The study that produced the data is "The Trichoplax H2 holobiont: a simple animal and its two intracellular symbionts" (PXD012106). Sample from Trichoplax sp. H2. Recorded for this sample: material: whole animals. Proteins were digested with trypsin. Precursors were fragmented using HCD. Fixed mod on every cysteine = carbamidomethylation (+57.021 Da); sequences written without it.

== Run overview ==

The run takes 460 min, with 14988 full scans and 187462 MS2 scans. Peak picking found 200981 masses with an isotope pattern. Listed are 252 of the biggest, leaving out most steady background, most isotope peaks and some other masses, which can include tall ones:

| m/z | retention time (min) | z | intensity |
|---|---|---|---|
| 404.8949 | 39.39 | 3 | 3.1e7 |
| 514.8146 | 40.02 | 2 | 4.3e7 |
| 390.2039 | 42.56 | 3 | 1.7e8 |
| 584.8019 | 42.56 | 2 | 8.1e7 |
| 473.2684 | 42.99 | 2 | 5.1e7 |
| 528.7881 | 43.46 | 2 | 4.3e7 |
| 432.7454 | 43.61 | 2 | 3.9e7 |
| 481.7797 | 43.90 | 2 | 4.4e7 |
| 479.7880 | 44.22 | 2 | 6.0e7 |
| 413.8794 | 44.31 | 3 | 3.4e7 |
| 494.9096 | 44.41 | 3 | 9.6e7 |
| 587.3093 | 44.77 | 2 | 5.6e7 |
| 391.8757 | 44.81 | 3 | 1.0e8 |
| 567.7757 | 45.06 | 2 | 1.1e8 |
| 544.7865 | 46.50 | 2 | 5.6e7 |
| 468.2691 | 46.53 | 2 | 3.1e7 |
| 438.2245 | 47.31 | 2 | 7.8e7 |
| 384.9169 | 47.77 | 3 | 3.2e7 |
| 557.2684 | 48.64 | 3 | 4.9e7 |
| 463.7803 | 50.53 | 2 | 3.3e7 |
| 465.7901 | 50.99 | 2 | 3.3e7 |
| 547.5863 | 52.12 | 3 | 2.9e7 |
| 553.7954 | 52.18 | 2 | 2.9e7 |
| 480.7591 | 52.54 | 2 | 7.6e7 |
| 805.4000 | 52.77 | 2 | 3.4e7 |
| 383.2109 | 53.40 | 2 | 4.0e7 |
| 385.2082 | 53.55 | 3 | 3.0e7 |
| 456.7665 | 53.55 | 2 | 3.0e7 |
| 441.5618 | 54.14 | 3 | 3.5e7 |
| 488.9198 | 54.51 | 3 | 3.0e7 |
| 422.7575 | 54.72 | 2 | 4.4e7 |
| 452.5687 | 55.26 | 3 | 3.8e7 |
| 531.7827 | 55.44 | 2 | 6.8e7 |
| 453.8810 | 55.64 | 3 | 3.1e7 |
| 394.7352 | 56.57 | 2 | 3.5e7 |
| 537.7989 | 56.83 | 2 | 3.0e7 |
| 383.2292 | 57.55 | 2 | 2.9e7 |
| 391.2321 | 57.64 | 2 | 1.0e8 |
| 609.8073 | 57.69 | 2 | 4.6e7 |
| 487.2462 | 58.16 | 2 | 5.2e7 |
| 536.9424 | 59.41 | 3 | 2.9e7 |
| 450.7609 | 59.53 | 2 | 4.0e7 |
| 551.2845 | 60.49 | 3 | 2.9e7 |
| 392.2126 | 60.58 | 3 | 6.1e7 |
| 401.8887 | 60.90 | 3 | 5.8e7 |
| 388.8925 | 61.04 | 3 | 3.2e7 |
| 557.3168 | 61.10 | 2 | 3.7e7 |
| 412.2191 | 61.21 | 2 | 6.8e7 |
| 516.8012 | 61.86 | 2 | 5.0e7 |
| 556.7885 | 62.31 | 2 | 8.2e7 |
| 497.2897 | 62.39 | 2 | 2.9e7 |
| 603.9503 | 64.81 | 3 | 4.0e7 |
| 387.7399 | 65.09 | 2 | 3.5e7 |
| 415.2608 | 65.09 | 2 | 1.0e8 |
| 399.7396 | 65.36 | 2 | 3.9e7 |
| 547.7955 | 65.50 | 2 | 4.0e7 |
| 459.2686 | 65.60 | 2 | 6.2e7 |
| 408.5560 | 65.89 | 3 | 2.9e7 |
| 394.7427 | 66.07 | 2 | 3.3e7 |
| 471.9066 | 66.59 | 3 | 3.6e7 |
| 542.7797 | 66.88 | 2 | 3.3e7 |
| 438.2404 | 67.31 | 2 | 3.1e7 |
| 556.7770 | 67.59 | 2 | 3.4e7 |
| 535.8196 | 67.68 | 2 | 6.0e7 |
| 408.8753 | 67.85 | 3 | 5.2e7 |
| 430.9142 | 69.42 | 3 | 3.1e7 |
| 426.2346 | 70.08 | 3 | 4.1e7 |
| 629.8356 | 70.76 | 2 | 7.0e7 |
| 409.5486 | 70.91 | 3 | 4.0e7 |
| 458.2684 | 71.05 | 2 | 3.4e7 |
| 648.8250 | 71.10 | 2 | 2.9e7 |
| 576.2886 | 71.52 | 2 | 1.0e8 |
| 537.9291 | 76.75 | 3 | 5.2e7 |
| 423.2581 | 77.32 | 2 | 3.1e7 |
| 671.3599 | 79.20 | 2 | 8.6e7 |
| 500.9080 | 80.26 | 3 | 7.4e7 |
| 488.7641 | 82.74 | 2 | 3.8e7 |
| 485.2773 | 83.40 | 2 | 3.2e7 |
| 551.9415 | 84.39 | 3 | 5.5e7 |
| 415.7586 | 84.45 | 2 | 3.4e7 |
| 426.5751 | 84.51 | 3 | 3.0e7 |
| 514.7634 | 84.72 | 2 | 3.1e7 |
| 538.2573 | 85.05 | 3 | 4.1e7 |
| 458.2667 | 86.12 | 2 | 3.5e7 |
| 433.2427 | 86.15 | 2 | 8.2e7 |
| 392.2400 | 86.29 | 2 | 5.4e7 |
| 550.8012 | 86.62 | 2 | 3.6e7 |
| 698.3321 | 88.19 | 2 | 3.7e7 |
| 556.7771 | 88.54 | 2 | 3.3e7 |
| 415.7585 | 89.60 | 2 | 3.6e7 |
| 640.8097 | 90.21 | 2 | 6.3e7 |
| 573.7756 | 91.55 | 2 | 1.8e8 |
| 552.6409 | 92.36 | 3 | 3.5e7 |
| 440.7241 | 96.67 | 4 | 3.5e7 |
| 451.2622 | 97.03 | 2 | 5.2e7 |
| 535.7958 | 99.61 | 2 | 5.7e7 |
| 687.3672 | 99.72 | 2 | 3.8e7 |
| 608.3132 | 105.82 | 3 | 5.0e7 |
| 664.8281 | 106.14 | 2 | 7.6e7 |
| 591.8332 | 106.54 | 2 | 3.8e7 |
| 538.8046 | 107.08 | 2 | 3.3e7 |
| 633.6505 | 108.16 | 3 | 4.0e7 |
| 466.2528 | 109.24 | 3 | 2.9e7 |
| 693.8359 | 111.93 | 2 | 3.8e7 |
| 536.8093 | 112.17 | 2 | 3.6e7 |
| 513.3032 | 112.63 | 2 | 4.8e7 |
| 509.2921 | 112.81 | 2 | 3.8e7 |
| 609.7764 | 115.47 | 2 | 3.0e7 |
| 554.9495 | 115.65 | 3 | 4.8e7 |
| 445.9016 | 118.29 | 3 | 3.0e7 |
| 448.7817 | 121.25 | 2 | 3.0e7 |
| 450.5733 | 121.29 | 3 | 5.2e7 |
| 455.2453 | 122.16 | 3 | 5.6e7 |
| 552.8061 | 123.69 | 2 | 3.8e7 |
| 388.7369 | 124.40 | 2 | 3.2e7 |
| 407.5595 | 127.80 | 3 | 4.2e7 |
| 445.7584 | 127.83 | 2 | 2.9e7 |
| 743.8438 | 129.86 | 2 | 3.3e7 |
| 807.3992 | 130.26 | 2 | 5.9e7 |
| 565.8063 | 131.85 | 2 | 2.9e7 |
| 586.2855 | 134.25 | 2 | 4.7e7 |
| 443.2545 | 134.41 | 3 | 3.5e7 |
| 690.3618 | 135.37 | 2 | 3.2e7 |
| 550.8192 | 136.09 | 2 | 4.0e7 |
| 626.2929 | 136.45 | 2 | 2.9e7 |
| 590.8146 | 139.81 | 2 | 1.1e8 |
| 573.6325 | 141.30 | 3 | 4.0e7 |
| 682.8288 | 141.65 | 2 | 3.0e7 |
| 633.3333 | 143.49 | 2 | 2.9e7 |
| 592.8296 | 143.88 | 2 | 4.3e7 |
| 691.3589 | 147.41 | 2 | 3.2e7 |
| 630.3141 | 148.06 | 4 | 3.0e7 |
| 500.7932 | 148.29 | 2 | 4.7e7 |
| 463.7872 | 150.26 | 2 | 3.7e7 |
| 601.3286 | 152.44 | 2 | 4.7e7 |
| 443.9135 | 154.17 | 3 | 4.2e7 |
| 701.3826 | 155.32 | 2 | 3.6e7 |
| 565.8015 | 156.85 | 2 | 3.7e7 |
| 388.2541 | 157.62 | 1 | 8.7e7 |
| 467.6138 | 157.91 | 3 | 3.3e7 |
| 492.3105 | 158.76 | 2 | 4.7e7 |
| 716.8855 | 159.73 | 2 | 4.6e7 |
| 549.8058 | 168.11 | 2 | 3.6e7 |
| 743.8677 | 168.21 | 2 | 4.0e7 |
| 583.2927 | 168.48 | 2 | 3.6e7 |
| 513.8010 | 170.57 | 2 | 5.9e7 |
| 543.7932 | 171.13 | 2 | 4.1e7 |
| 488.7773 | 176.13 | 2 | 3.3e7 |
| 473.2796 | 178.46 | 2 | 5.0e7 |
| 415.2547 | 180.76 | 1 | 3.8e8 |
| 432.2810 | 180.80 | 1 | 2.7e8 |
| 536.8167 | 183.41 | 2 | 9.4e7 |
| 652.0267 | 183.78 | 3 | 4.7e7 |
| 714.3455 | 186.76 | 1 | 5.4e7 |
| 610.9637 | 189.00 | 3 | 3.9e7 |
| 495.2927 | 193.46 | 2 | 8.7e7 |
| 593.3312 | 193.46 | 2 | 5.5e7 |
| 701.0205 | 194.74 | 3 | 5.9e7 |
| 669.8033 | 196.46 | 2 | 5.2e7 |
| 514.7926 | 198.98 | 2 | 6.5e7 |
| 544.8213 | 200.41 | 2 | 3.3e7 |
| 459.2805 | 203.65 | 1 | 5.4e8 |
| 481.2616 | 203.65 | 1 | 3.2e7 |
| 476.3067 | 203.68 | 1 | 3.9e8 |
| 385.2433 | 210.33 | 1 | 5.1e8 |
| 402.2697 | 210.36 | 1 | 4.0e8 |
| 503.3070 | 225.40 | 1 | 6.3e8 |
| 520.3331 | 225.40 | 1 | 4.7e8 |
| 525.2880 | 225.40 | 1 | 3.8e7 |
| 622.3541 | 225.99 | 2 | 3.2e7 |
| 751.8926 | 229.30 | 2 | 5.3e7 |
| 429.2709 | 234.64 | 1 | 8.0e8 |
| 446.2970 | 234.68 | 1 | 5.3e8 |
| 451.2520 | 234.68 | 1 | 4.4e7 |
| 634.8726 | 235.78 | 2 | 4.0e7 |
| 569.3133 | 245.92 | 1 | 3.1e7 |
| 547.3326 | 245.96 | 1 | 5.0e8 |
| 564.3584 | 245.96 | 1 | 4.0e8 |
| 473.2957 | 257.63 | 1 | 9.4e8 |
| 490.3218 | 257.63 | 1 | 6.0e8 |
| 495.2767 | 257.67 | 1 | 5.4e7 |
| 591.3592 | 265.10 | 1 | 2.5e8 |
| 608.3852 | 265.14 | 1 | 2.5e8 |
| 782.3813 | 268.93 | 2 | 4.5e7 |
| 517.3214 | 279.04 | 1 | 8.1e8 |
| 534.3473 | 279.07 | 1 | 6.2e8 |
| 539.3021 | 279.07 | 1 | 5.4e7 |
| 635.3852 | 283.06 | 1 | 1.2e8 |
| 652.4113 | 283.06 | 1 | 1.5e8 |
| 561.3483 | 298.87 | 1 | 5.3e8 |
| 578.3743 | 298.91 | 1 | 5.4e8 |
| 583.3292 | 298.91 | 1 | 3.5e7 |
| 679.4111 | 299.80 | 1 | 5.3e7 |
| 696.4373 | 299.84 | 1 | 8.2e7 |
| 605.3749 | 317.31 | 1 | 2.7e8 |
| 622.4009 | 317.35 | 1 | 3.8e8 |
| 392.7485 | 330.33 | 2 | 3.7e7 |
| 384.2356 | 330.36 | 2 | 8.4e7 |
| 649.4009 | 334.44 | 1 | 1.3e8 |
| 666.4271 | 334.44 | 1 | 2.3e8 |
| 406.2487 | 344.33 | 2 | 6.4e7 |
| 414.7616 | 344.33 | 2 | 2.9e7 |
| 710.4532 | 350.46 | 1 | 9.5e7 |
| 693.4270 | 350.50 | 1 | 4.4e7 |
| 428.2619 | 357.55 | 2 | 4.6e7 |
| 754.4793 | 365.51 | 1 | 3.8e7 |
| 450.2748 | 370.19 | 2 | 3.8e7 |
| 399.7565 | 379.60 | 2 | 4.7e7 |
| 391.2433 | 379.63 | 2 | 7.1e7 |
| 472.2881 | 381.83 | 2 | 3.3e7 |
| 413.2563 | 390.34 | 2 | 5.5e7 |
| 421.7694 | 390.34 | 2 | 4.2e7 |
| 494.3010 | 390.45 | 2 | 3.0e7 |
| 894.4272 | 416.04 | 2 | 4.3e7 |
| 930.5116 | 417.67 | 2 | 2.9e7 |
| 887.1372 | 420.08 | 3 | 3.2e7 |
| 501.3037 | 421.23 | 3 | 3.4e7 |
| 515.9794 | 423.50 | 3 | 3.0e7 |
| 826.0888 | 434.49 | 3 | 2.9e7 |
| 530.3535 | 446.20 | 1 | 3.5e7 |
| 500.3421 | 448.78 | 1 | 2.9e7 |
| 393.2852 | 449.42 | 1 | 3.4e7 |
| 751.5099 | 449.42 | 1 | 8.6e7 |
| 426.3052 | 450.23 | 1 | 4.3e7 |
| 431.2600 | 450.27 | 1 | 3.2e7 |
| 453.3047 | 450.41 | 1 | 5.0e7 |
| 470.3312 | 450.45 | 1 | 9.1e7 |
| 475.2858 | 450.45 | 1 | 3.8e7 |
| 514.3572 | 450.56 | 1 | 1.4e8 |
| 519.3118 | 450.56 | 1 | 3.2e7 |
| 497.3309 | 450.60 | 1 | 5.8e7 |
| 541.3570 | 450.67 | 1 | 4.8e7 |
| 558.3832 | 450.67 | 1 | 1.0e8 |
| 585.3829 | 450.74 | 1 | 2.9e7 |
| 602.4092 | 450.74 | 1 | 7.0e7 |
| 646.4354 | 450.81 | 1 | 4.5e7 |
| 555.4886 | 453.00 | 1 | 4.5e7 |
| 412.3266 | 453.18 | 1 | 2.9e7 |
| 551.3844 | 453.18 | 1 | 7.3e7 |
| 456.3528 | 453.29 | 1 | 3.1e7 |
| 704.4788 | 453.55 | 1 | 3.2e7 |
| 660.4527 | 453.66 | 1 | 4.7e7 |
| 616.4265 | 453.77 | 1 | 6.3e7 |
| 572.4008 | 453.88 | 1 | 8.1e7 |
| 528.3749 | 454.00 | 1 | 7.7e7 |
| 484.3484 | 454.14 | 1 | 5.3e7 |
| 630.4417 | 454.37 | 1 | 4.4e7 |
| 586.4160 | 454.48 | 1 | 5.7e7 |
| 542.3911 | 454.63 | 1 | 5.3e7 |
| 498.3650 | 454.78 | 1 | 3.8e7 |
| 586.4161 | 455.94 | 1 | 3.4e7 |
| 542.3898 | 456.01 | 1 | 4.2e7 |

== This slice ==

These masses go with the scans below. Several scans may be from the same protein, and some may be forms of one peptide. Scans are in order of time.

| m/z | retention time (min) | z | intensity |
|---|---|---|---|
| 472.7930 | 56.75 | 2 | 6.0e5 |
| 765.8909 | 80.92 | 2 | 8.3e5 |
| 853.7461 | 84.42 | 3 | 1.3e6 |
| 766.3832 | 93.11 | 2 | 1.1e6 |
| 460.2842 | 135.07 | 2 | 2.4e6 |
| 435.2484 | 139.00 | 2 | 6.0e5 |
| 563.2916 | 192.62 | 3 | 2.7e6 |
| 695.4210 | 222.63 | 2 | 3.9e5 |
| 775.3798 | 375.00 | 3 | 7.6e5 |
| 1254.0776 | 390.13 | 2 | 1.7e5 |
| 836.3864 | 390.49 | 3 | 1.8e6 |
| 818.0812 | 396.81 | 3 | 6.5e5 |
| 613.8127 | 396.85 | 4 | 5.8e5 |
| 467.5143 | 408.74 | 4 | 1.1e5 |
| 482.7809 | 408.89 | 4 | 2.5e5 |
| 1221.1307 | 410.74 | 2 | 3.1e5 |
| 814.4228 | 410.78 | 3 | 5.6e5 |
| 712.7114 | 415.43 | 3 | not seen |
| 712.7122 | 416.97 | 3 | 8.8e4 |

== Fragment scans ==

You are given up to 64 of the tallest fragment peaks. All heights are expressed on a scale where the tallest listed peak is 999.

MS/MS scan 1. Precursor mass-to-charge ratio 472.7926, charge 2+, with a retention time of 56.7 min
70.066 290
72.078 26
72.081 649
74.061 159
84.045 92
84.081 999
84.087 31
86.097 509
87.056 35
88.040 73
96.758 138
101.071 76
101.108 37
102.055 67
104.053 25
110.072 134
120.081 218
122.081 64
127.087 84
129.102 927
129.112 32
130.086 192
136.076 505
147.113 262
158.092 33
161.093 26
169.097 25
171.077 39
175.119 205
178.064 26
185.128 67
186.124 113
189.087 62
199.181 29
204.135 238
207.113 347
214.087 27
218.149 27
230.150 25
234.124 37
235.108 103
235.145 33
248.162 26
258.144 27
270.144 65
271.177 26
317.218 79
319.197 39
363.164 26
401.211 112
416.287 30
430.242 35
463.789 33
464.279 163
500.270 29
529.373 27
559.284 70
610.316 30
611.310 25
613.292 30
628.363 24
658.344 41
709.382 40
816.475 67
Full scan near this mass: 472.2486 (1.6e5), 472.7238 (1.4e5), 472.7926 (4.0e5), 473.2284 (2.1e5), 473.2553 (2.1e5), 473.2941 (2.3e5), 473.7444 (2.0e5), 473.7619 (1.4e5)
Explained peaks:
m/z 72.081: immonium V
m/z 74.061: immonium T
m/z 84.081: immonium K-NH3
m/z 86.097: immonium L/I
m/z 88.040: immonium D
m/z 101.108: a1
m/z 129.102: y1-H2O
m/z 130.086: y1-NH3
m/z 147.113: y1
m/z 186.124: y2-H2O
m/z 204.135: y2
m/z 230.150: b2
m/z 317.218: y3
m/z 416.287: y4
m/z 463.789: parent-H2O(2+)
m/z 464.279: parent-NH3(2+)
m/z 529.373: y5
m/z 628.363: b6
m/z 816.475: y8
Ranked matches:
1. KTDAIVIGK | confident, 99%
Source protein: HTH La-type RNA-binding domain-containing protein (TRIADDRAFT_56647, B3RYR2, Trichoplax adhaerens)

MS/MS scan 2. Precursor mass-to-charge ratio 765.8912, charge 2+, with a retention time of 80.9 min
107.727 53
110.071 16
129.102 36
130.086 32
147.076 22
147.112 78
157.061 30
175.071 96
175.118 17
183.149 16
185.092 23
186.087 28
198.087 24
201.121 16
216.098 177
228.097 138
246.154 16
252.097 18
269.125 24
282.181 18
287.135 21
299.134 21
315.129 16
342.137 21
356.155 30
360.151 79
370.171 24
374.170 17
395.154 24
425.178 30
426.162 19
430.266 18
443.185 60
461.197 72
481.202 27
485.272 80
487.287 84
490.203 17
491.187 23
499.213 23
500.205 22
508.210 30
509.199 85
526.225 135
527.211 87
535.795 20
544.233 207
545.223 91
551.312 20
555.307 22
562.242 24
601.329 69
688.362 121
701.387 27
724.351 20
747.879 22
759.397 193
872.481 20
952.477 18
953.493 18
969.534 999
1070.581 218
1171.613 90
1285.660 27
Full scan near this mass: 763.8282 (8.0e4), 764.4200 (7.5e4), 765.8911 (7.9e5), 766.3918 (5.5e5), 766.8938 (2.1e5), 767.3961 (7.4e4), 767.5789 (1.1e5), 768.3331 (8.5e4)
Explained peaks:
m/z 129.102: y1-H2O
m/z 130.086: y1-NH3
m/z 147.076: a2
m/z 147.112: y1
m/z 157.061: b2-H2O
m/z 175.071: b2
m/z 185.092: internal PS
m/z 186.087: internal AN
m/z 198.087: internal NT-H2O
m/z 216.098: internal NT
m/z 228.097: b3-H2O
m/z 269.125: internal NGP
m/z 282.181: internal PIA
m/z 287.135: internal ANT
m/z 342.137: b4-H2O
m/z 356.155: internal SNGP
m/z 360.151: b4
m/z 430.266: y4
m/z 443.185: b5-H2O
m/z 461.197: b5
m/z 485.272: y10(2+)
m/z 487.287: y5
m/z 535.795: y11(2+)
m/z 544.233: b6-H2O
m/z 545.223: b6-NH3
m/z 562.242: b6
m/z 601.329: y6
m/z 688.362: y7
m/z 759.397: y8
m/z 872.481: y9
m/z 969.534: y10
m/z 1070.581: y11
m/z 1285.660: y13
Ranked matches:
1. SSANTTPIASNGPSVK | confident, 99%
Source protein: HTH La-type RNA-binding domain-containing protein (TRIADDRAFT_56647, B3RYR2, Trichoplax adhaerens)

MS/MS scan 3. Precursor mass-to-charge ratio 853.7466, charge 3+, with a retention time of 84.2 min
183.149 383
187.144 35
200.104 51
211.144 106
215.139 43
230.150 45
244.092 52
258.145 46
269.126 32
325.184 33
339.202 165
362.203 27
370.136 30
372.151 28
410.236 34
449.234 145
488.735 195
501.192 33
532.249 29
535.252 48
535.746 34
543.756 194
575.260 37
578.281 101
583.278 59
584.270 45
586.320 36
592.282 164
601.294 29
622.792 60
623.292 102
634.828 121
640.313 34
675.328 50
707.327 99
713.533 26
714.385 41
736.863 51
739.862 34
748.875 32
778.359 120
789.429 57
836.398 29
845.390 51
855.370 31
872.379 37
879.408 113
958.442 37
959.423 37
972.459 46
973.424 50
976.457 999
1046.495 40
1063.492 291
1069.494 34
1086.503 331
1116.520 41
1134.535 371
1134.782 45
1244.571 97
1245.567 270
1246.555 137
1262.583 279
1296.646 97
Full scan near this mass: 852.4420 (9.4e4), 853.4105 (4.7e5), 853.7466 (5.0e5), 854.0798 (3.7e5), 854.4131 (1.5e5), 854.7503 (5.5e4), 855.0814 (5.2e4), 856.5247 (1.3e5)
Explained peaks:
m/z 183.149: internal PI-CO
m/z 187.144: a2
m/z 200.104: internal QA
m/z 211.144: internal PI
m/z 215.139: b2
m/z 230.150: internal TK
m/z 244.092: internal DQ
m/z 258.145: y2-NH3
m/z 339.202: internal PIQ
m/z 362.203: y3
m/z 372.151: internal DQQ
m/z 449.234: y4
m/z 488.735: y9(2+)
m/z 501.192: internal DQQE
m/z 532.249: y10(2+)
m/z 535.252: b9-NH3(2+)
m/z 543.756: b9(2+)
m/z 578.281: y5
m/z 583.278: b10-H2O(2+)
m/z 586.320: b5
m/z 592.282: b10(2+)
m/z 622.792: y12-H2O(2+)
m/z 623.292: y12-NH3(2+)
m/z 640.313: b11-NH3(2+)
m/z 707.327: y6
m/z 714.385: b6
m/z 736.863: y14(2+)
m/z 739.862: b13-NH3(2+)
m/z 778.359: y7
m/z 879.408: y8
m/z 958.442: y9-H2O
m/z 959.423: y9-NH3
m/z 972.459: b8
m/z 976.457: y9
m/z 1046.495: b19-H2O(2+)
m/z 1063.492: y10
m/z 1069.494: b9-NH3
m/z 1086.503: b9
m/z 1116.520: y11-H2O
m/z 1134.535: y11
m/z 1244.571: y12-H2O
m/z 1245.567: y12-NH3
m/z 1262.583: y12
m/z 1296.646: b11
Ranked matches:
1. ITKDQQEENPIQASPTAEESSQK as its M+1 isotope | confident, 99%
Source protein: HTH La-type RNA-binding domain-containing protein (TRIADDRAFT_56647, B3RYR2, Trichoplax adhaerens)

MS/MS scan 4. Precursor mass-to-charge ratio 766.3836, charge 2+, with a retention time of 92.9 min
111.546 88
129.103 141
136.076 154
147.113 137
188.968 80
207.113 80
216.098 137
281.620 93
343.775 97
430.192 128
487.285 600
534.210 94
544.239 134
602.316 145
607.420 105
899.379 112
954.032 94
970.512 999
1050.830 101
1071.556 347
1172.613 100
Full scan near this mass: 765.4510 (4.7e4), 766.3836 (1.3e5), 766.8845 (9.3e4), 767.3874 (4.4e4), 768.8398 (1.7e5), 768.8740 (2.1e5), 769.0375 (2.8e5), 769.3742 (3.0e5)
Relative to scan 2, the neutral mass is about 0.98 Da heavier. Shared peaks include that scan's y1 and y5. Moved by the same mass: that scan's y6 to 602.316, y10 to 970.512, y11 to 1071.556.
Explained peaks:
m/z 129.103: y1-H2O
m/z 147.113: y1
m/z 216.098: internal NT
m/z 487.285: y5
m/z 544.239: b6-H2O
m/z 602.316: y6
m/z 970.512: y10
m/z 1071.556: y11
m/z 1172.613: y12
Ranked matches:
1. SSANTTPIASN(deam)GPSVK | probable, 90%
Source protein: HTH La-type RNA-binding domain-containing protein (TRIADDRAFT_56647, B3RYR2, Trichoplax adhaerens)

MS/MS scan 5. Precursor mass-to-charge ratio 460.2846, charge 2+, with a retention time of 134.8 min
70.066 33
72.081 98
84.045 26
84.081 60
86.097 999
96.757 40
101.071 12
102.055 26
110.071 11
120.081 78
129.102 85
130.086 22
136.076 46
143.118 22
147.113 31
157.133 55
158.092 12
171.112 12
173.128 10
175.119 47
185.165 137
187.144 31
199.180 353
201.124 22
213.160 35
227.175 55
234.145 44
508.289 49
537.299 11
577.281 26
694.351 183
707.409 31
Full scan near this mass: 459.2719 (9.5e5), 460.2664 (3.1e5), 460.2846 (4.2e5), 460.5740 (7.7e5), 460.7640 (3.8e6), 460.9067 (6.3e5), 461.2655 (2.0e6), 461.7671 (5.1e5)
Explained peaks:
m/z 72.081: immonium V
m/z 84.081: immonium K-NH3
m/z 86.097: immonium L/I
m/z 129.102: y1-H2O
m/z 130.086: y1-NH3
m/z 136.076: immonium Y
m/z 143.118: internal VA-CO
m/z 147.113: y1
m/z 171.112: internal VA
m/z 185.165: a2
m/z 213.160: b2
m/z 537.299: y5
m/z 707.409: y7
Ranked matches:
1. LVAVGYGIK | probable, 90%
Source protein: Translation elongation factor EF1B beta/delta subunit guanine nucleotide exchange domain-containing protein (TRIADDRAFT_38008, B3S2B9, Trichoplax adhaerens)

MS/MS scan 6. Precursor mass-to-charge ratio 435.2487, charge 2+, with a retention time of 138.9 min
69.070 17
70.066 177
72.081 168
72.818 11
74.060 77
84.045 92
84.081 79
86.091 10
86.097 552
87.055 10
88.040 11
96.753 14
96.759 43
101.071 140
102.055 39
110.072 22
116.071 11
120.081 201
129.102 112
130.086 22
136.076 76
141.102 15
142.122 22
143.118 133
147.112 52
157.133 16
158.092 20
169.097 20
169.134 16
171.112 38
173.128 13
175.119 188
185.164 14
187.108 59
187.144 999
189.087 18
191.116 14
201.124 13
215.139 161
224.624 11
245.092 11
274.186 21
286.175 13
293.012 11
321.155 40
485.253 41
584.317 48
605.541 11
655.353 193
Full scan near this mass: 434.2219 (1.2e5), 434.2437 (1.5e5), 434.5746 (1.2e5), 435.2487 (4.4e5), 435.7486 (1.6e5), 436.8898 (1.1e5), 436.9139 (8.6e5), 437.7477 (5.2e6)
Explained peaks:
m/z 72.081: immonium V
m/z 74.060: a1
m/z 86.097: immonium L/I
m/z 120.081: immonium F
m/z 136.076: immonium Y
m/z 143.118: internal AV-CO
m/z 158.092: y1-NH3
m/z 171.112: internal AV
m/z 175.119: y1
m/z 187.144: a2
m/z 215.139: b2
m/z 286.175: b3
m/z 321.155: y2-NH3
m/z 485.253: y3
m/z 584.317: y4
m/z 655.353: y5
Ranked matches:
1. TIAVFYR | probable, 95%
Source protein: HTH La-type RNA-binding domain-containing protein (TRIADDRAFT_56647, B3RYR2, Trichoplax adhaerens)

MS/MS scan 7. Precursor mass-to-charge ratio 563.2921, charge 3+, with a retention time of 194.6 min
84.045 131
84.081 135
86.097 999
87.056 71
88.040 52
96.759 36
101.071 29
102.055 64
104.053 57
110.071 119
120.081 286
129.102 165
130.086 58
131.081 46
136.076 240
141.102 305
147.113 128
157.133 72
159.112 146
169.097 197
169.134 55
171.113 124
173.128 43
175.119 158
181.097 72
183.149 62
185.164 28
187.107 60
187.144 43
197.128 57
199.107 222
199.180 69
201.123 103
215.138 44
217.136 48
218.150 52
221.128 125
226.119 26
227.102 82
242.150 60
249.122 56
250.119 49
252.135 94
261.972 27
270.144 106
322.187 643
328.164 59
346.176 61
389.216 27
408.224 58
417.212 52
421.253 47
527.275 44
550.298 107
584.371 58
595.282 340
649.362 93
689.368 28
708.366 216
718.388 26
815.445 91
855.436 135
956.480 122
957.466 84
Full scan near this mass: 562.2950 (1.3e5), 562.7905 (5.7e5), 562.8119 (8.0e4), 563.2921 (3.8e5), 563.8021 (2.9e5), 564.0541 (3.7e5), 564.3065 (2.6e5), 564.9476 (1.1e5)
Explained peaks:
m/z 84.045: immonium Q-NH3
m/z 84.081: immonium K-NH3
m/z 86.097: immonium L/I
m/z 87.056: immonium N
m/z 101.071: immonium Q
m/z 104.053: immonium M
m/z 120.081: immonium F
m/z 129.102: y1-H2O
m/z 130.086: y1-NH3
m/z 136.076: immonium Y
m/z 147.113: y1
m/z 242.150: internal GLA
m/z 389.216: b4
m/z 550.298: y4
m/z 649.362: y5-CH4SO
m/z 956.480: y7
Ranked matches:
1. FGLATNQSRYM(ox)QKK | unlikely, 30%
Source protein: Glucosamine 6-phosphate N-acetyltransferase (TRIADDRAFT_33438, B3SCP3, Trichoplax adhaerens), if the peptide is right
Likely interfering peptide: APTFLGTDFR (2+, m/z 562.79): b2 169.097, y1 175.119, b3 270.144, y2 322.187, b4 417.212, y5 595.282, y6 708.366, y7 855.436

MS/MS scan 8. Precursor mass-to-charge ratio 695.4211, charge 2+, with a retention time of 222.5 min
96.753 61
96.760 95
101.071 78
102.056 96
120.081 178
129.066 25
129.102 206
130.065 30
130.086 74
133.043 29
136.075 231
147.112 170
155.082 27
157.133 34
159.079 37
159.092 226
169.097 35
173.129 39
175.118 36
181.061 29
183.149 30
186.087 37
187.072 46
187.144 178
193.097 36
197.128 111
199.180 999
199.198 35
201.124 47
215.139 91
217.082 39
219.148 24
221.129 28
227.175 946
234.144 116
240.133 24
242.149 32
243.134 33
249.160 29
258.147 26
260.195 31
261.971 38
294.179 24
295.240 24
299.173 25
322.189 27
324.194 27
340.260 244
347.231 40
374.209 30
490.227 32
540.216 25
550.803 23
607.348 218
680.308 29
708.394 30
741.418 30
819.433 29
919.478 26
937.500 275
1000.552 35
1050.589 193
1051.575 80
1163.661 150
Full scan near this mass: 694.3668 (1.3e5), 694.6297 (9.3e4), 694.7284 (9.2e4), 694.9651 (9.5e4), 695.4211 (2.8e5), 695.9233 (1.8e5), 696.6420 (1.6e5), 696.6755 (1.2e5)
Explained peaks:
m/z 101.071: immonium Q
m/z 129.102: y1-H2O
m/z 130.086: y1-NH3
m/z 136.075: immonium Y
m/z 147.112: y1
m/z 173.129: internal IS-CO
m/z 187.144: internal IT-CO
m/z 197.128: internal IT-H2O
m/z 199.180: a2
m/z 201.124: internal IS
m/z 215.139: internal IT
m/z 227.175: b2
m/z 234.144: y2
m/z 340.260: b3
m/z 347.231: y3
m/z 374.209: internal PYI
m/z 490.227: internal QTPY
m/z 607.348: y5
m/z 708.394: y6
m/z 819.433: y7-NH3
m/z 919.478: y8-H2O
m/z 937.500: y8
m/z 1050.589: y9
m/z 1163.661: y10
Ranked matches:
1. IIIITQTPYISK | confident, 99%
Source protein: HTH La-type RNA-binding domain-containing protein (TRIADDRAFT_56647, B3RYR2, Trichoplax adhaerens)

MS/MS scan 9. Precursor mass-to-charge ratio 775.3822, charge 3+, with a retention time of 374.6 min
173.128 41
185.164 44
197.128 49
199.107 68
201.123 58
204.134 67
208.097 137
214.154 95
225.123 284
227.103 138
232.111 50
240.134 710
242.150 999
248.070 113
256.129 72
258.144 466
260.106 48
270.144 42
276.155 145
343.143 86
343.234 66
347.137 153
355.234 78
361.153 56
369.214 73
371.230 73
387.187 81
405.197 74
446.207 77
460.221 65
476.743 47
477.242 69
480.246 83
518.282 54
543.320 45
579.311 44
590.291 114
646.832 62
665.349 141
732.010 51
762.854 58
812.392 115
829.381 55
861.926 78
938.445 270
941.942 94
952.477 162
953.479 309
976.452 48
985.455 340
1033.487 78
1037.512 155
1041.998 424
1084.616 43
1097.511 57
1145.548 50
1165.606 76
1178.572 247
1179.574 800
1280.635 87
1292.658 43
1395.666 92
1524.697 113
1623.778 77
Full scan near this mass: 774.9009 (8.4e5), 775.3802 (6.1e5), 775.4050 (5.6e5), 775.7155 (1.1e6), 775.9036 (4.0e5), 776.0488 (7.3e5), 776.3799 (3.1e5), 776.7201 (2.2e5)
Explained peaks:
m/z 173.128: internal IS-CO
m/z 201.123: internal IS
m/z 214.154: a2
m/z 225.123: b2-NH3
m/z 232.111: internal CV-CO
m/z 242.150: b2
m/z 248.070: internal SC
m/z 258.144: y2-H2O
m/z 260.106: internal CV
m/z 276.155: y2
m/z 343.143: internal ISC-H2O
m/z 347.137: internal SCV
m/z 355.234: b3
m/z 361.153: internal ISC
m/z 387.187: y3-H2O
m/z 405.197: y3
m/z 446.207: internal SCVV
m/z 460.221: internal ISCV
m/z 518.282: y4
m/z 665.349: y5
m/z 762.854: y13(2+)
m/z 812.392: y14(2+)
m/z 861.926: y15(2+)
m/z 938.445: y8
m/z 941.942: y16(2+)
m/z 976.452: y17-H2O(2+)
m/z 985.455: y17(2+)
m/z 1033.487: y18-NH3(2+)
m/z 1037.512: y9
m/z 1041.998: y18(2+)
m/z 1097.511: y19-NH3(2+)
m/z 1165.606: y10
m/z 1280.635: y11
m/z 1395.666: y12
m/z 1524.697: y13
m/z 1623.778: y14
Ranked matches:
1. LQISCVVEDDKVGTDFLEEK | confident, 99%
Source protein: Translation elongation factor EF1B beta/delta subunit guanine nucleotide exchange domain-containing protein (TRIADDRAFT_38008, B3S2B9, Trichoplax adhaerens)
Likely interfering peptide: GSILPEPFEVEFGK (2+, m/z 774.90): y2 204.134, b4 371.230, y4 480.246, y5 579.311, y8 952.477, y10 1178.572

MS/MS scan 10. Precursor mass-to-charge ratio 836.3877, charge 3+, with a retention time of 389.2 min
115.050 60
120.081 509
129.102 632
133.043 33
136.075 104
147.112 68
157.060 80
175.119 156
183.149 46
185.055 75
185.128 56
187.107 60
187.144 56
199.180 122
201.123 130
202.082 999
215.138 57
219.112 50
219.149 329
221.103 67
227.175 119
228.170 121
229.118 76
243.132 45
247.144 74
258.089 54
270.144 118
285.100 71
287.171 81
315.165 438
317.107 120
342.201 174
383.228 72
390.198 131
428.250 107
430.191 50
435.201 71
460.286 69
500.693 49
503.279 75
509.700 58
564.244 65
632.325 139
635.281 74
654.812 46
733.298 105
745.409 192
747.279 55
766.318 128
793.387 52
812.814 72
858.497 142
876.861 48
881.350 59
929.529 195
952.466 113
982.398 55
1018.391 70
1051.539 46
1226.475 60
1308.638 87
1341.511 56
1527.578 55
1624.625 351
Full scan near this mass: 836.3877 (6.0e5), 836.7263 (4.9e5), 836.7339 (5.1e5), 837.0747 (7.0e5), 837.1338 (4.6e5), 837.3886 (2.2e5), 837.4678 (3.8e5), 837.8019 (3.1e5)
Explained peaks:
m/z 175.119: y1
m/z 185.055: b2-NH3
m/z 202.082: b2
m/z 287.171: a3
m/z 315.165: b3
m/z 342.201: internal ILD
m/z 428.250: b4
m/z 435.201: y3
m/z 564.244: y4
m/z 635.281: y5
m/z 766.318: y6
m/z 812.814: y13(2+)
m/z 876.861: y14(2+)
m/z 881.350: y7
m/z 982.398: y8
m/z 1226.475: y10
m/z 1527.578: y12
m/z 1624.625: y13
Ranked matches:
1. SNIILDVKPWDDETDMAEMER | confident, 99%
Source protein: Translation elongation factor EF1B beta/delta subunit guanine nucleotide exchange domain-containing protein (TRIADDRAFT_38008, B3S2B9, Trichoplax adhaerens)
Likely interfering peptide: M(ox)HPSYDTSTLSNDIAIIELNEK (3+, m/z 836.40): y1 147.112, b2 285.100, y3 390.198, y4 503.279, y5 632.325, y6 745.409, b6 747.279, y7 858.497, y8 929.529

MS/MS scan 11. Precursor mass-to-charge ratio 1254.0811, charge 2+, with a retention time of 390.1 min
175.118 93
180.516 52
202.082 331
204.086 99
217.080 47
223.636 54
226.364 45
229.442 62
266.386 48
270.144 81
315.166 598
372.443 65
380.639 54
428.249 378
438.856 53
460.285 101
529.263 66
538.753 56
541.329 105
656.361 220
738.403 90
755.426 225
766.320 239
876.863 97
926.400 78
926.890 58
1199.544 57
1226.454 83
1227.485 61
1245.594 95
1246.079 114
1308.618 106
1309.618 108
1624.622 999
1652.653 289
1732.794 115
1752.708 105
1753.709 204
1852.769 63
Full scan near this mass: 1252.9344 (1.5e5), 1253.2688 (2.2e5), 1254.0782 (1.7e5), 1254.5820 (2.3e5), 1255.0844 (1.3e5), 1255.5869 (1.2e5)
The same neutral mass as scan 10, at another charge. Shared peaks include that scan's b2, b3, b4, y1, y6, y10, y13 and y14(2+).
Explained peaks:
m/z 175.118: y1
m/z 202.082: b2
m/z 217.080: internal TD
m/z 315.166: b3
m/z 428.249: b4
m/z 541.329: b5
m/z 656.361: b6
m/z 738.403: b7-NH3
m/z 755.426: b7
m/z 766.320: y6
m/z 876.863: y14(2+)
m/z 926.400: y15(2+)
m/z 1226.454: y10
m/z 1624.622: y13
m/z 1752.708: y14
m/z 1753.709: y14 iso1
Ranked matches:
1. SNIILDVKPWDDETDMAEMER | confident, 99%
Source protein: Translation elongation factor EF1B beta/delta subunit guanine nucleotide exchange domain-containing protein (TRIADDRAFT_38008, B3S2B9, Trichoplax adhaerens)

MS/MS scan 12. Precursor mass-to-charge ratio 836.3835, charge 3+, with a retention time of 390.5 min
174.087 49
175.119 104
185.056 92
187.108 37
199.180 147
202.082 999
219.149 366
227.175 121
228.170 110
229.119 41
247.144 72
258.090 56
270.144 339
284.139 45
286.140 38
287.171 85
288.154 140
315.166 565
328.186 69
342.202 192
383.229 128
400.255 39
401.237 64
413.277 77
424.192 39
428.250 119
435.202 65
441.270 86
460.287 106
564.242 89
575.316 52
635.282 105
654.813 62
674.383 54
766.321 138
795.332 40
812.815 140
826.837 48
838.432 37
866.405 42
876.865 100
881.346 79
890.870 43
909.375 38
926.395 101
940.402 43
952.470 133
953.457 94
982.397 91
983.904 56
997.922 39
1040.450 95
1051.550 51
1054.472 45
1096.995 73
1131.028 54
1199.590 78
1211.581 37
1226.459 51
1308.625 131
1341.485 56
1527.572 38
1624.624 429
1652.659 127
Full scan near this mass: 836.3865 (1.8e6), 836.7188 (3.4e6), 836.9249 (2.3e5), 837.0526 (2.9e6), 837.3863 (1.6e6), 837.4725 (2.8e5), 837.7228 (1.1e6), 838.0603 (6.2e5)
The same precursor as scan 10. The peaks in common include that scan's y6, y7, y8, y10, y12, y13, y13(2+) and y14(2+).
Explained peaks:
m/z 174.087: a2
m/z 175.119: y1
m/z 185.056: b2-NH3
m/z 199.180: internal II-CO
m/z 202.082: b2
m/z 227.175: internal II
m/z 228.170: internal VK
m/z 229.119: internal LD
m/z 284.139: internal PW
m/z 287.171: a3
m/z 315.166: b3
m/z 328.186: internal LDV
m/z 342.202: internal ILD
m/z 400.255: a4
m/z 428.250: b4
m/z 435.202: y3
m/z 441.270: internal ILDV
m/z 564.242: y4
m/z 575.316: b10-NH3(2+)
m/z 635.282: y5
m/z 766.321: y6
m/z 812.815: y13(2+)
m/z 876.865: y14(2+)
m/z 881.346: y7
m/z 926.395: y15(2+)
m/z 982.397: y8
m/z 983.904: y16(2+)
m/z 1040.450: y17(2+)
m/z 1096.995: y18(2+)
m/z 1226.459: y10
m/z 1341.485: y11
m/z 1527.572: y12
m/z 1624.624: y13
Ranked matches:
1. SNIILDVKPWDDETDMAEMER | confident, 99%
Source protein: Translation elongation factor EF1B beta/delta subunit guanine nucleotide exchange domain-containing protein (TRIADDRAFT_38008, B3S2B9, Trichoplax adhaerens)
Likely interfering peptide: FVDGLMIHTGQPCVDYVDTAIR (3+, m/z 836.41): b2 247.144, y4 460.287, y6 674.383, y8 952.470, b11 1199.590, y11 1308.625

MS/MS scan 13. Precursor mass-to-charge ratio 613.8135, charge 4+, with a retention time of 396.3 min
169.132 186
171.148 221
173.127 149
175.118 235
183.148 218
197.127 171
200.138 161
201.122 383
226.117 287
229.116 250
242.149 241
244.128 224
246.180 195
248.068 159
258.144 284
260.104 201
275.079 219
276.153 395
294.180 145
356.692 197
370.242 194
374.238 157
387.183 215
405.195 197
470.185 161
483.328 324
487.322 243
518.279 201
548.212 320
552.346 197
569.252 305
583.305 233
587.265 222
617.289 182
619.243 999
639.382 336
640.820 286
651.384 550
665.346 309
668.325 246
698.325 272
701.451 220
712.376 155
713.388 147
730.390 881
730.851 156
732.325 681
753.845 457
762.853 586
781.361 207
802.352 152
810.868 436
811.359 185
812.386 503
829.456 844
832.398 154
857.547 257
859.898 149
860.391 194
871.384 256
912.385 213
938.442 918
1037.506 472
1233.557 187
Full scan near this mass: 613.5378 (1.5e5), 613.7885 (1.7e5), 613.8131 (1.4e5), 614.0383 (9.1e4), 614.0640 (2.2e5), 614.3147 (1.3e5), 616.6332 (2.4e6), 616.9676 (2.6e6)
Relative to scan 9, this peptide measures about 128.10 Da heavier. The peaks in common include that scan's y2, y3, y4, y5, y8, y9, y13(2+) and y14(2+). Shifted by that mass: scan 9's b2 to 370.242 (b3 here), b3 to 483.328 (b4 here).
Explained peaks:
m/z 173.127: internal IS-CO
m/z 201.122: internal IS
m/z 229.116: internal VE
m/z 242.149: internal LQ
m/z 244.128: internal DK
m/z 248.068: internal SC
m/z 258.144: y2-H2O
m/z 260.104: internal CV
m/z 276.153: y2
m/z 356.692: b6-H2O(2+)
m/z 370.242: b3
m/z 387.183: y3-H2O
m/z 405.195: y3
m/z 483.328: b4
m/z 518.279: y4
m/z 552.346: b5-H2O
m/z 583.305: y10(2+)
m/z 640.820: y11(2+)
m/z 665.346: y5
m/z 698.325: y12(2+)
m/z 712.376: b6-H2O
m/z 730.390: b6
m/z 753.845: y13-H2O(2+)
m/z 762.853: y13(2+)
m/z 812.386: y14(2+)
m/z 829.456: b7
m/z 938.442: y8
m/z 1037.506: y9
Ranked matches:
1. KLQISCVVEDDKVGTDFLEEK | confident, 99%
Source protein: Translation elongation factor EF1B beta/delta subunit guanine nucleotide exchange domain-containing protein (TRIADDRAFT_38008, B3S2B9, Trichoplax adhaerens)
Likely interfering peptide: M(ox)REDAIVCNIGHFDCELQVK (4+, m/z 613.29): y2 246.180, y3 374.238, y4 487.322, b4 548.212, b5 619.243, b6 732.325

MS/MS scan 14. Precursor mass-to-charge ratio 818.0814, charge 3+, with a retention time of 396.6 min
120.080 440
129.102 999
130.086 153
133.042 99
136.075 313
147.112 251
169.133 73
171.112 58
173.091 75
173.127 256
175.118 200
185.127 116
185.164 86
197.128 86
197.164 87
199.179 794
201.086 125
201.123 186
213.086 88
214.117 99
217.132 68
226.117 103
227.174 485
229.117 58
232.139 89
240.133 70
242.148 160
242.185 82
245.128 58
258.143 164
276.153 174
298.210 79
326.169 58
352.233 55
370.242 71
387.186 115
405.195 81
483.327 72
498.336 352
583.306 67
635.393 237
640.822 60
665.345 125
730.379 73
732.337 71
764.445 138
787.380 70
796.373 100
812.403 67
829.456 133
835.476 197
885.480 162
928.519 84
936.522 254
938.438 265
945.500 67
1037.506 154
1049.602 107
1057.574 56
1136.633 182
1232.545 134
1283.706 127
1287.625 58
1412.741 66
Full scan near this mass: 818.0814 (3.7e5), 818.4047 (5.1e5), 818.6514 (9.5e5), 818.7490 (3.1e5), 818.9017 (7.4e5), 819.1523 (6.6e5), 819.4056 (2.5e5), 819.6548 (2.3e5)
Same neutral mass as scan 13, at another charge and at about the same time. Recurring here: scan 13's y2, y3, y5, y8, y9, y10(2+), y11(2+) and y14(2+).
Explained peaks:
m/z 120.080: immonium F
m/z 129.102: y1-H2O
m/z 130.086: y1-NH3
m/z 133.042: immonium C(cam)
m/z 147.112: y1
m/z 242.185: b2
m/z 258.143: y2-H2O
m/z 276.153: y2
m/z 352.233: b3-H2O
m/z 370.242: b3
m/z 387.186: y3-H2O
m/z 405.195: y3
m/z 483.327: b4
m/z 583.306: y10(2+)
m/z 640.822: y11(2+)
m/z 665.345: y5
m/z 730.379: b6
m/z 812.403: y14(2+)
m/z 829.456: b7
m/z 928.519: b8
m/z 938.438: y8
m/z 1037.506: y9
m/z 1057.574: b9
m/z 1287.625: b11
Ranked matches:
1. KLQISCVVEDDKVGTDFLEEK | confident, 99%
Source protein: Translation elongation factor EF1B beta/delta subunit guanine nucleotide exchange domain-containing protein (TRIADDRAFT_38008, B3S2B9, Trichoplax adhaerens)
Likely interfering peptide: ILAETPVEHEDTGTDSYEFSLTAEHPIIR (4+, m/z 818.40): y1 175.118, b2 227.174, b3 298.210, y4 498.336, y5 635.393, y7 835.476, y8 936.522, y9 1049.602, y10 1136.633, y11 1283.706, y12 1412.741

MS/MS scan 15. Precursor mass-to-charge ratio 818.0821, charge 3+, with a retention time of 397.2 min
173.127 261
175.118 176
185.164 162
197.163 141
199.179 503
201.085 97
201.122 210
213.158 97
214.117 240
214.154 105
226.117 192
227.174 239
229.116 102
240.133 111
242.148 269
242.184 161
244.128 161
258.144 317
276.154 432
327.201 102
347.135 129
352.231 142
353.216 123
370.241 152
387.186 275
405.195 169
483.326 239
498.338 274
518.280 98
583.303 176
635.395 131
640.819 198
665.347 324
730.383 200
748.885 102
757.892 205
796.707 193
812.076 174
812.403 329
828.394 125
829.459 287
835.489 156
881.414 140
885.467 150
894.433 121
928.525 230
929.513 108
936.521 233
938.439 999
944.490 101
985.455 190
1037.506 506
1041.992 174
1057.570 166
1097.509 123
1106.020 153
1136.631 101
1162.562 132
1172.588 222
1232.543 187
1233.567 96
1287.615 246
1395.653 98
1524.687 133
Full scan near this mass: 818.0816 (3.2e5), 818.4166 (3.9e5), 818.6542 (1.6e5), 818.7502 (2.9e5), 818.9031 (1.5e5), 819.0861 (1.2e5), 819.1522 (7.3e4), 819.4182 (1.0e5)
The same neutral mass as scan 13, in a different charge state. The peaks in common include that scan's y2, y3, y4, y5, y8, y9, y10(2+) and y11(2+).
Explained peaks:
m/z 173.127: internal IS-CO
m/z 201.122: internal IS
m/z 214.154: internal LQ-CO
m/z 229.116: internal VE
m/z 242.148: internal LQ
m/z 242.184: b2
m/z 244.128: internal DK
m/z 258.144: y2-H2O
m/z 276.154: y2
m/z 347.135: internal SCV
m/z 352.231: b3-H2O
m/z 353.216: b3-NH3
m/z 370.241: b3
m/z 387.186: y3-H2O
m/z 405.195: y3
m/z 483.326: b4
m/z 518.280: y4
m/z 583.303: y10(2+)
m/z 640.819: y11(2+)
m/z 665.347: y5
m/z 730.383: b6
m/z 748.885: b13-H2O(2+)
m/z 757.892: b13(2+)
m/z 812.076: parent-H2O(3+)
m/z 812.403: parent-NH3(3+)
m/z 829.459: b7
m/z 881.414: y7
m/z 894.433: b16(2+)
m/z 928.525: b8
m/z 938.439: y8
m/z 985.455: y17(2+)
m/z 1037.506: y9
m/z 1041.992: y18(2+)
m/z 1057.570: b9
m/z 1097.509: y19-NH3(2+)
m/z 1106.020: y19(2+)
m/z 1162.562: y20(2+)
m/z 1172.588: b10
m/z 1287.615: b11
m/z 1395.653: y12
m/z 1524.687: y13
Ranked matches:
1. KLQISCVVEDDKVGTDFLEEK | confident, 99%
Source protein: Translation elongation factor EF1B beta/delta subunit guanine nucleotide exchange domain-containing protein (TRIADDRAFT_38008, B3S2B9, Trichoplax adhaerens)

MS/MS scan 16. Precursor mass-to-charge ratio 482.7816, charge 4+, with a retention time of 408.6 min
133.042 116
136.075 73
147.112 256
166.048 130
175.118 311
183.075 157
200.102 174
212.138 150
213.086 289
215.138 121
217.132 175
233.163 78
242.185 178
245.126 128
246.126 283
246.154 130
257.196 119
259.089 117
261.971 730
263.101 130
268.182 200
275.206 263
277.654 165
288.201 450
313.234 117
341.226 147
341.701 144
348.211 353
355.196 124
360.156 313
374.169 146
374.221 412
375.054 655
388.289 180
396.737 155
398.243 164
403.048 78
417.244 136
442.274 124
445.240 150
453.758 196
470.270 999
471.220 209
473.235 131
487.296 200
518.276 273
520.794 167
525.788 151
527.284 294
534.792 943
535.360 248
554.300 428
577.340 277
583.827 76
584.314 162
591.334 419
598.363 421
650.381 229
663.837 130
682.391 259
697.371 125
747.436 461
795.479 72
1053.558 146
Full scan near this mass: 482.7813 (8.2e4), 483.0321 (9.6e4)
Explained peaks: no assignments
Ranked matches: unknown

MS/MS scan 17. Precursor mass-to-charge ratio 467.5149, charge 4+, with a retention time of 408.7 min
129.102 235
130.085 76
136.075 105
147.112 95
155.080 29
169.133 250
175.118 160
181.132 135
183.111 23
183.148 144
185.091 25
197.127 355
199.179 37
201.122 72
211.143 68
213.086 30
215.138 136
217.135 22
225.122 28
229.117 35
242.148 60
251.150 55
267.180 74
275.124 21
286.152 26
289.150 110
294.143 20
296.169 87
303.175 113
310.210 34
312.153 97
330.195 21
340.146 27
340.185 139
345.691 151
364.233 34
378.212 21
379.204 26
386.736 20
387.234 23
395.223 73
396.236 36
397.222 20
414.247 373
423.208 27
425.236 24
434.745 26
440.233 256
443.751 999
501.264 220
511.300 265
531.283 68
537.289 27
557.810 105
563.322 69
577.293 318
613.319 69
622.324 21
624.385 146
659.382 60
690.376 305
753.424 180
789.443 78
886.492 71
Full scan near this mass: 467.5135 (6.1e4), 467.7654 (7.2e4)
Explained peaks:
m/z 169.133: internal VP-CO
m/z 175.118: y1
m/z 183.148: internal PL-CO
m/z 185.091: internal DP-CO
m/z 197.127: internal VP
m/z 201.122: internal ID-CO
m/z 211.143: internal PL
m/z 213.086: internal DP
m/z 229.117: internal ID
m/z 251.150: internal LH
m/z 275.124: internal HH
m/z 286.152: y2-NH3
m/z 289.150: y4(2+)
m/z 296.169: y7(3+)
m/z 303.175: y2
m/z 310.210: internal VPL
m/z 312.153: internal DPV
m/z 340.185: internal PLE
m/z 345.691: y5(2+)
m/z 395.223: y6(2+)
m/z 396.236: b3-H2O
m/z 397.222: b3-NH3
m/z 414.247: b3
m/z 423.208: y3-NH3
m/z 425.236: internal IDPV
m/z 440.233: y3
m/z 443.751: y7(2+)
m/z 501.264: y8(2+)
m/z 511.300: b4
m/z 531.283: b9-NH3(2+)
m/z 557.810: y9(2+)
m/z 577.293: y4
m/z 613.319: y10-H2O(2+)
m/z 622.324: y10(2+)
m/z 624.385: b5
m/z 690.376: y5
m/z 753.424: b6
m/z 789.443: y6
m/z 886.492: y7
Ranked matches:
1. KWVPLEIDPVLHHQR | confident, 99%
Source protein: HTH La-type RNA-binding domain-containing protein (TRIADDRAFT_56647, B3RYR2, Trichoplax adhaerens)

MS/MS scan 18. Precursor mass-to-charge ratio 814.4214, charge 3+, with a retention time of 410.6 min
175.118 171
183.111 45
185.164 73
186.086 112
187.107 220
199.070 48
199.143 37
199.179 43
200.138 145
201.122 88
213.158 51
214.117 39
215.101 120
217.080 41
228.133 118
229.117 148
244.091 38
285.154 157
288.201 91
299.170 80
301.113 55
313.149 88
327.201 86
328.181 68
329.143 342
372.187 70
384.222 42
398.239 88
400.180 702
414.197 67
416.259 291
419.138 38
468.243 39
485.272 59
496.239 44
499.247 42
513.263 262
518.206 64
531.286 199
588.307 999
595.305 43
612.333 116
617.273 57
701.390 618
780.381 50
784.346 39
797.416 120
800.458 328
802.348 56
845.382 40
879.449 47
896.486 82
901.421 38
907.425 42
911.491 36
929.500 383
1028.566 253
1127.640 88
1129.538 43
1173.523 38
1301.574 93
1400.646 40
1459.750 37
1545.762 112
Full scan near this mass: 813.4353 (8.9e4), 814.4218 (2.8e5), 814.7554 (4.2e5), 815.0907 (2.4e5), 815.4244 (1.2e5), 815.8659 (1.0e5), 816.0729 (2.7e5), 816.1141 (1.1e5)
Explained peaks:
m/z 175.118: y1
m/z 185.164: internal IV-CO
m/z 186.086: internal NA
m/z 187.107: a2
m/z 199.070: internal SE-H2O
m/z 199.143: internal VV
m/z 201.122: internal EV-CO
m/z 213.158: internal IV
m/z 214.117: internal VN
m/z 215.101: b2
m/z 217.080: internal SE
m/z 229.117: internal EV
m/z 244.091: internal DQ
m/z 285.154: internal VNA
m/z 288.201: y2
m/z 299.170: internal NAI
m/z 301.113: internal GDQ
m/z 327.201: internal IVN
m/z 329.143: b3
m/z 372.187: a4
m/z 384.222: internal VNAV
m/z 398.239: internal VNAI
m/z 400.180: b4
m/z 414.197: internal IGDQ
m/z 416.259: y3
m/z 419.138: internal SDSE
m/z 485.272: a5
m/z 496.239: b5-NH3
m/z 513.263: b5
m/z 531.286: y4
m/z 588.307: y5
m/z 595.305: b6-NH3
m/z 612.333: b6
m/z 701.390: y6
m/z 780.381: b8-NH3
m/z 797.416: b8
m/z 800.458: y7
m/z 879.449: b9-NH3
m/z 896.486: b9
m/z 911.491: y8-H2O
m/z 929.500: y8
m/z 1028.566: y9
m/z 1127.640: y10
m/z 1545.762: y14
Ranked matches:
1. DVNAIVNAVSDSEVVEVIGDQLR | confident, 99%
Source protein: HTH La-type RNA-binding domain-containing protein (TRIADDRAFT_56647, B3RYR2, Trichoplax adhaerens)

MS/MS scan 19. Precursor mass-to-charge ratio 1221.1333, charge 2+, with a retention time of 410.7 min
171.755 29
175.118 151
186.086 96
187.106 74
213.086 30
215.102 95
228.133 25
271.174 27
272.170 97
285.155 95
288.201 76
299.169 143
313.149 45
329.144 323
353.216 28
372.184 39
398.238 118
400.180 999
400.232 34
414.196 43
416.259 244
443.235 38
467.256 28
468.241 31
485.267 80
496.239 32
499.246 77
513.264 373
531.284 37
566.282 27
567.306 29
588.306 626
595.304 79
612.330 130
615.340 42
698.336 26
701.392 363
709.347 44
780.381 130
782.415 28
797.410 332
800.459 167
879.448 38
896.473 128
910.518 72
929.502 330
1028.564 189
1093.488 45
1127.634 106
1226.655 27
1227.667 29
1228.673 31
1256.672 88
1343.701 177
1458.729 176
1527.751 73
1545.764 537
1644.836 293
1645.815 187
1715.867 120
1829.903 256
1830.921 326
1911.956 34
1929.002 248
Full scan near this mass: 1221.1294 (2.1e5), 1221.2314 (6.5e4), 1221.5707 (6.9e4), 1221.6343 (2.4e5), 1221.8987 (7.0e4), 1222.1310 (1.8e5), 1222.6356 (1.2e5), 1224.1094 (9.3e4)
The same neutral mass as scan 18, in a different charge state and at about the same time. Shared peaks include that scan's y4, y5, y6, y7, y8, y9, y10 and y14.
Explained peaks:
m/z 175.118: y1
m/z 186.086: internal NA
m/z 187.106: a2
m/z 215.102: b2
m/z 271.174: y2-NH3
m/z 285.155: internal VNA
m/z 288.201: y2
m/z 299.169: internal NAI
m/z 329.144: b3
m/z 372.184: a4
m/z 398.238: internal VNAI
m/z 400.180: b4
m/z 414.196: internal IGDQ
m/z 416.259: y3
m/z 485.267: a5
m/z 496.239: b5-NH3
m/z 513.264: b5
m/z 531.284: y4
m/z 588.306: y5
m/z 595.304: b6-NH3
m/z 612.330: b6
m/z 701.392: y6
m/z 709.347: b7-NH3
m/z 780.381: b8-NH3
m/z 797.410: b8
m/z 800.459: y7
m/z 879.448: b9-NH3
m/z 896.473: b9
m/z 929.502: y8
m/z 1028.564: y9
m/z 1127.634: y10
m/z 1256.672: y11
m/z 1343.701: y12
m/z 1458.729: y13
m/z 1527.751: y14-H2O
m/z 1545.764: y14
m/z 1644.836: y15
m/z 1715.867: y16
m/z 1829.903: y17
m/z 1830.921: y17 iso1
m/z 1911.956: y18-NH3
m/z 1929.002: y18
Ranked matches:
1. DVNAIVNAVSDSEVVEVIGDQLR | confident, 99%
Source protein: HTH La-type RNA-binding domain-containing protein (TRIADDRAFT_56647, B3RYR2, Trichoplax adhaerens)

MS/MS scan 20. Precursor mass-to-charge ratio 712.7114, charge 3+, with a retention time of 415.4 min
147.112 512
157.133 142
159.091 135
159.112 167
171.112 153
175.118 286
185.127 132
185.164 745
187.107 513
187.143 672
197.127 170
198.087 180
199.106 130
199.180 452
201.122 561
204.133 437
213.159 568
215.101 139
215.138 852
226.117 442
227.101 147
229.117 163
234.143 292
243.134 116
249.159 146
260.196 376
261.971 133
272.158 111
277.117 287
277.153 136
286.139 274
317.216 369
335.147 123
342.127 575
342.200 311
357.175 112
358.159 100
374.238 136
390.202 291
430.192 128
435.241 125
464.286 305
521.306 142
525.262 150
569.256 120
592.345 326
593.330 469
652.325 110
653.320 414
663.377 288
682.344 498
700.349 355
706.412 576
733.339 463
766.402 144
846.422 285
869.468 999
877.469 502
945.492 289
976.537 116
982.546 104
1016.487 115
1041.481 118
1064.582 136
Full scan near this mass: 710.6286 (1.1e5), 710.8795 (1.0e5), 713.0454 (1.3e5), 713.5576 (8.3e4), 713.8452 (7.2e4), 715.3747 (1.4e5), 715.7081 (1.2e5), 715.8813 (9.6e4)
Explained peaks:
m/z 185.164: a2
m/z 213.159: b2
m/z 260.196: y2
m/z 286.139: internal DVA
m/z 342.200: b3
m/z 357.175: internal DVAA
m/z 358.159: internal EDL
m/z 374.238: y3
m/z 430.192: internal QSVD
m/z 521.306: y4
m/z 592.345: y5
m/z 663.377: y6
m/z 733.339: b6
m/z 846.422: b7
m/z 877.469: y8
m/z 945.492: b8
m/z 976.537: y9
Ranked matches:
1. IVEFEDLVQSVDVAAFNKL | confident, 99%
Source protein: Translation elongation factor EF1B beta/delta subunit guanine nucleotide exchange domain-containing protein (TRIADDRAFT_38008, B3S2B9, Trichoplax adhaerens)

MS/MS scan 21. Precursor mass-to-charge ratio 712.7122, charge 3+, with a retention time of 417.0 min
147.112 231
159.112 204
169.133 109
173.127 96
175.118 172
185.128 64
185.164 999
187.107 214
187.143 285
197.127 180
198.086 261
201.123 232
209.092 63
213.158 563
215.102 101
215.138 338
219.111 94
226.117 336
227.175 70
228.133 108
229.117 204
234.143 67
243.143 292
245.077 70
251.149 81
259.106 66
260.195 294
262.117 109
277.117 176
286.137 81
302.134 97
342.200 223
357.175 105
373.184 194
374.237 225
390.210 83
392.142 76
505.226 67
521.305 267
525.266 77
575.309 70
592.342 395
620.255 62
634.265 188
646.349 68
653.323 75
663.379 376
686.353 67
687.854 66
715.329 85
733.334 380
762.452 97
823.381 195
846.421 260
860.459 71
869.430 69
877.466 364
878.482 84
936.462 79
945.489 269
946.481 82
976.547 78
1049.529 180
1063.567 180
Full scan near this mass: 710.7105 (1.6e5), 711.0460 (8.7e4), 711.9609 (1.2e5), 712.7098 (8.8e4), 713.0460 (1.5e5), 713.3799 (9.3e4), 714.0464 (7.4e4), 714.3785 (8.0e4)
The same precursor as scan 20, but 2 min later. Recurring here: that scan's b8, y2, y3, y4, y5, y6, y8 and y9.
Explained peaks:
m/z 159.112: internal SV-CO
m/z 185.164: a2
m/z 187.107: internal SV
m/z 201.123: internal VE-CO
m/z 213.158: b2
m/z 215.102: internal VD
m/z 219.111: internal AF
m/z 228.133: internal VQ
m/z 229.117: internal VE
m/z 243.143: internal NK
m/z 245.077: internal ED
m/z 259.106: internal EF-H2O
m/z 260.195: y2
m/z 262.117: internal FN
m/z 277.117: internal EF
m/z 286.137: internal DVA
m/z 302.134: internal SVD
m/z 342.200: b3
m/z 357.175: internal DVAA
m/z 374.237: y3
m/z 390.210: internal FNK
m/z 392.142: internal FED
m/z 505.226: internal VEFE
m/z 521.305: y4
m/z 575.309: y5-NH3
m/z 592.342: y5
m/z 646.349: y6-NH3
m/z 663.379: y6
m/z 715.329: b6-H2O
m/z 733.334: b6
m/z 762.452: y7
m/z 846.421: b7
m/z 877.466: y8
m/z 945.489: b8
m/z 976.547: y9
m/z 1063.567: y10
Ranked matches:
1. IVEFEDLVQSVDVAAFNKL | confident, 99%
Source protein: Translation elongation factor EF1B beta/delta subunit guanine nucleotide exchange domain-containing protein (TRIADDRAFT_38008, B3S2B9, Trichoplax adhaerens)

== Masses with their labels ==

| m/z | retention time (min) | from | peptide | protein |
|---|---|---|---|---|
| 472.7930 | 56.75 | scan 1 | KTDAIVIGK | HTH La-type RNA-binding domain-containing protein (B3RYR2) |
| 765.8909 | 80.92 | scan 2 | SSANTTPIASNGPSVK | HTH La-type RNA-binding domain-containing protein (B3RYR2) |
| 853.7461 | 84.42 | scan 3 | ITKDQQEENPIQASPTAEESSQK as its M+1 isotope | HTH La-type RNA-binding domain-containing protein (B3RYR2) |
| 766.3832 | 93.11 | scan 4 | SSANTTPIASN(deam)GPSVK | HTH La-type RNA-binding domain-containing protein (B3RYR2) |
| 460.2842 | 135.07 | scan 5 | LVAVGYGIK | Translation elongation factor EF1B beta/delta subunit guanine nucleotide exchange domain-containing protein (B3S2B9) |
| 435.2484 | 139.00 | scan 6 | TIAVFYR | HTH La-type RNA-binding domain-containing protein (B3RYR2) |
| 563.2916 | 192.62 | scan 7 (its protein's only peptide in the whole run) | FGLATNQSRYM(ox)QKK (only a guess) | Glucosamine 6-phosphate N-acetyltransferase (B3SCP3), if the peptide is right (rests on one peptide) |
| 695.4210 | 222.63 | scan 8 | IIIITQTPYISK | HTH La-type RNA-binding domain-containing protein (B3RYR2) |
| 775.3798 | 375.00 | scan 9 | LQISCVVEDDKVGTDFLEEK | Translation elongation factor EF1B beta/delta subunit guanine nucleotide exchange domain-containing protein (B3S2B9) |
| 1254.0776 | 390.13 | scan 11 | SNIILDVKPWDDETDMAEMER | Translation elongation factor EF1B beta/delta subunit guanine nucleotide exchange domain-containing protein (B3S2B9) |
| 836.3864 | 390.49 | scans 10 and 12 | SNIILDVKPWDDETDMAEMER | Translation elongation factor EF1B beta/delta subunit guanine nucleotide exchange domain-containing protein (B3S2B9) |
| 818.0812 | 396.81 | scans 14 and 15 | KLQISCVVEDDKVGTDFLEEK | Translation elongation factor EF1B beta/delta subunit guanine nucleotide exchange domain-containing protein (B3S2B9) |
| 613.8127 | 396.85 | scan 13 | KLQISCVVEDDKVGTDFLEEK | Translation elongation factor EF1B beta/delta subunit guanine nucleotide exchange domain-containing protein (B3S2B9) |
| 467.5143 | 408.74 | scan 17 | KWVPLEIDPVLHHQR | HTH La-type RNA-binding domain-containing protein (B3RYR2) |
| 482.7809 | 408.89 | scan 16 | unknown | - |
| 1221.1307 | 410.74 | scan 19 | DVNAIVNAVSDSEVVEVIGDQLR | HTH La-type RNA-binding domain-containing protein (B3RYR2) |
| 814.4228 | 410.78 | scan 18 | DVNAIVNAVSDSEVVEVIGDQLR | HTH La-type RNA-binding domain-containing protein (B3RYR2) |
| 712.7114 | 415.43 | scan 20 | IVEFEDLVQSVDVAAFNKL | Translation elongation factor EF1B beta/delta subunit guanine nucleotide exchange domain-containing protein (B3S2B9) |
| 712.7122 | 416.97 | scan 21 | IVEFEDLVQSVDVAAFNKL | Translation elongation factor EF1B beta/delta subunit guanine nucleotide exchange domain-containing protein (B3S2B9) |

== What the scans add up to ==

- Scans 1, 2, 3, 4, 6, 8, 17, 18 and 19: 7 peptides of HTH La-type RNA-binding domain-containing protein (TRIADDRAFT_56647, B3RYR2, Trichoplax adhaerens). These scans cover residues 79-94, 146-168, 176-190, 362-368, 375-397, 587-598 and 713-721 of its 788 residues.
- Scans 5, 9, 10, 11, 12, 13, 14, 15, 20 and 21: 5 peptides of Translation elongation factor EF1B beta/delta subunit guanine nucleotide exchange domain-containing protein (TRIADDRAFT_38008, B3S2B9, Trichoplax adhaerens). These scans cover residues 11-31 and 48-96 of its 96 residues.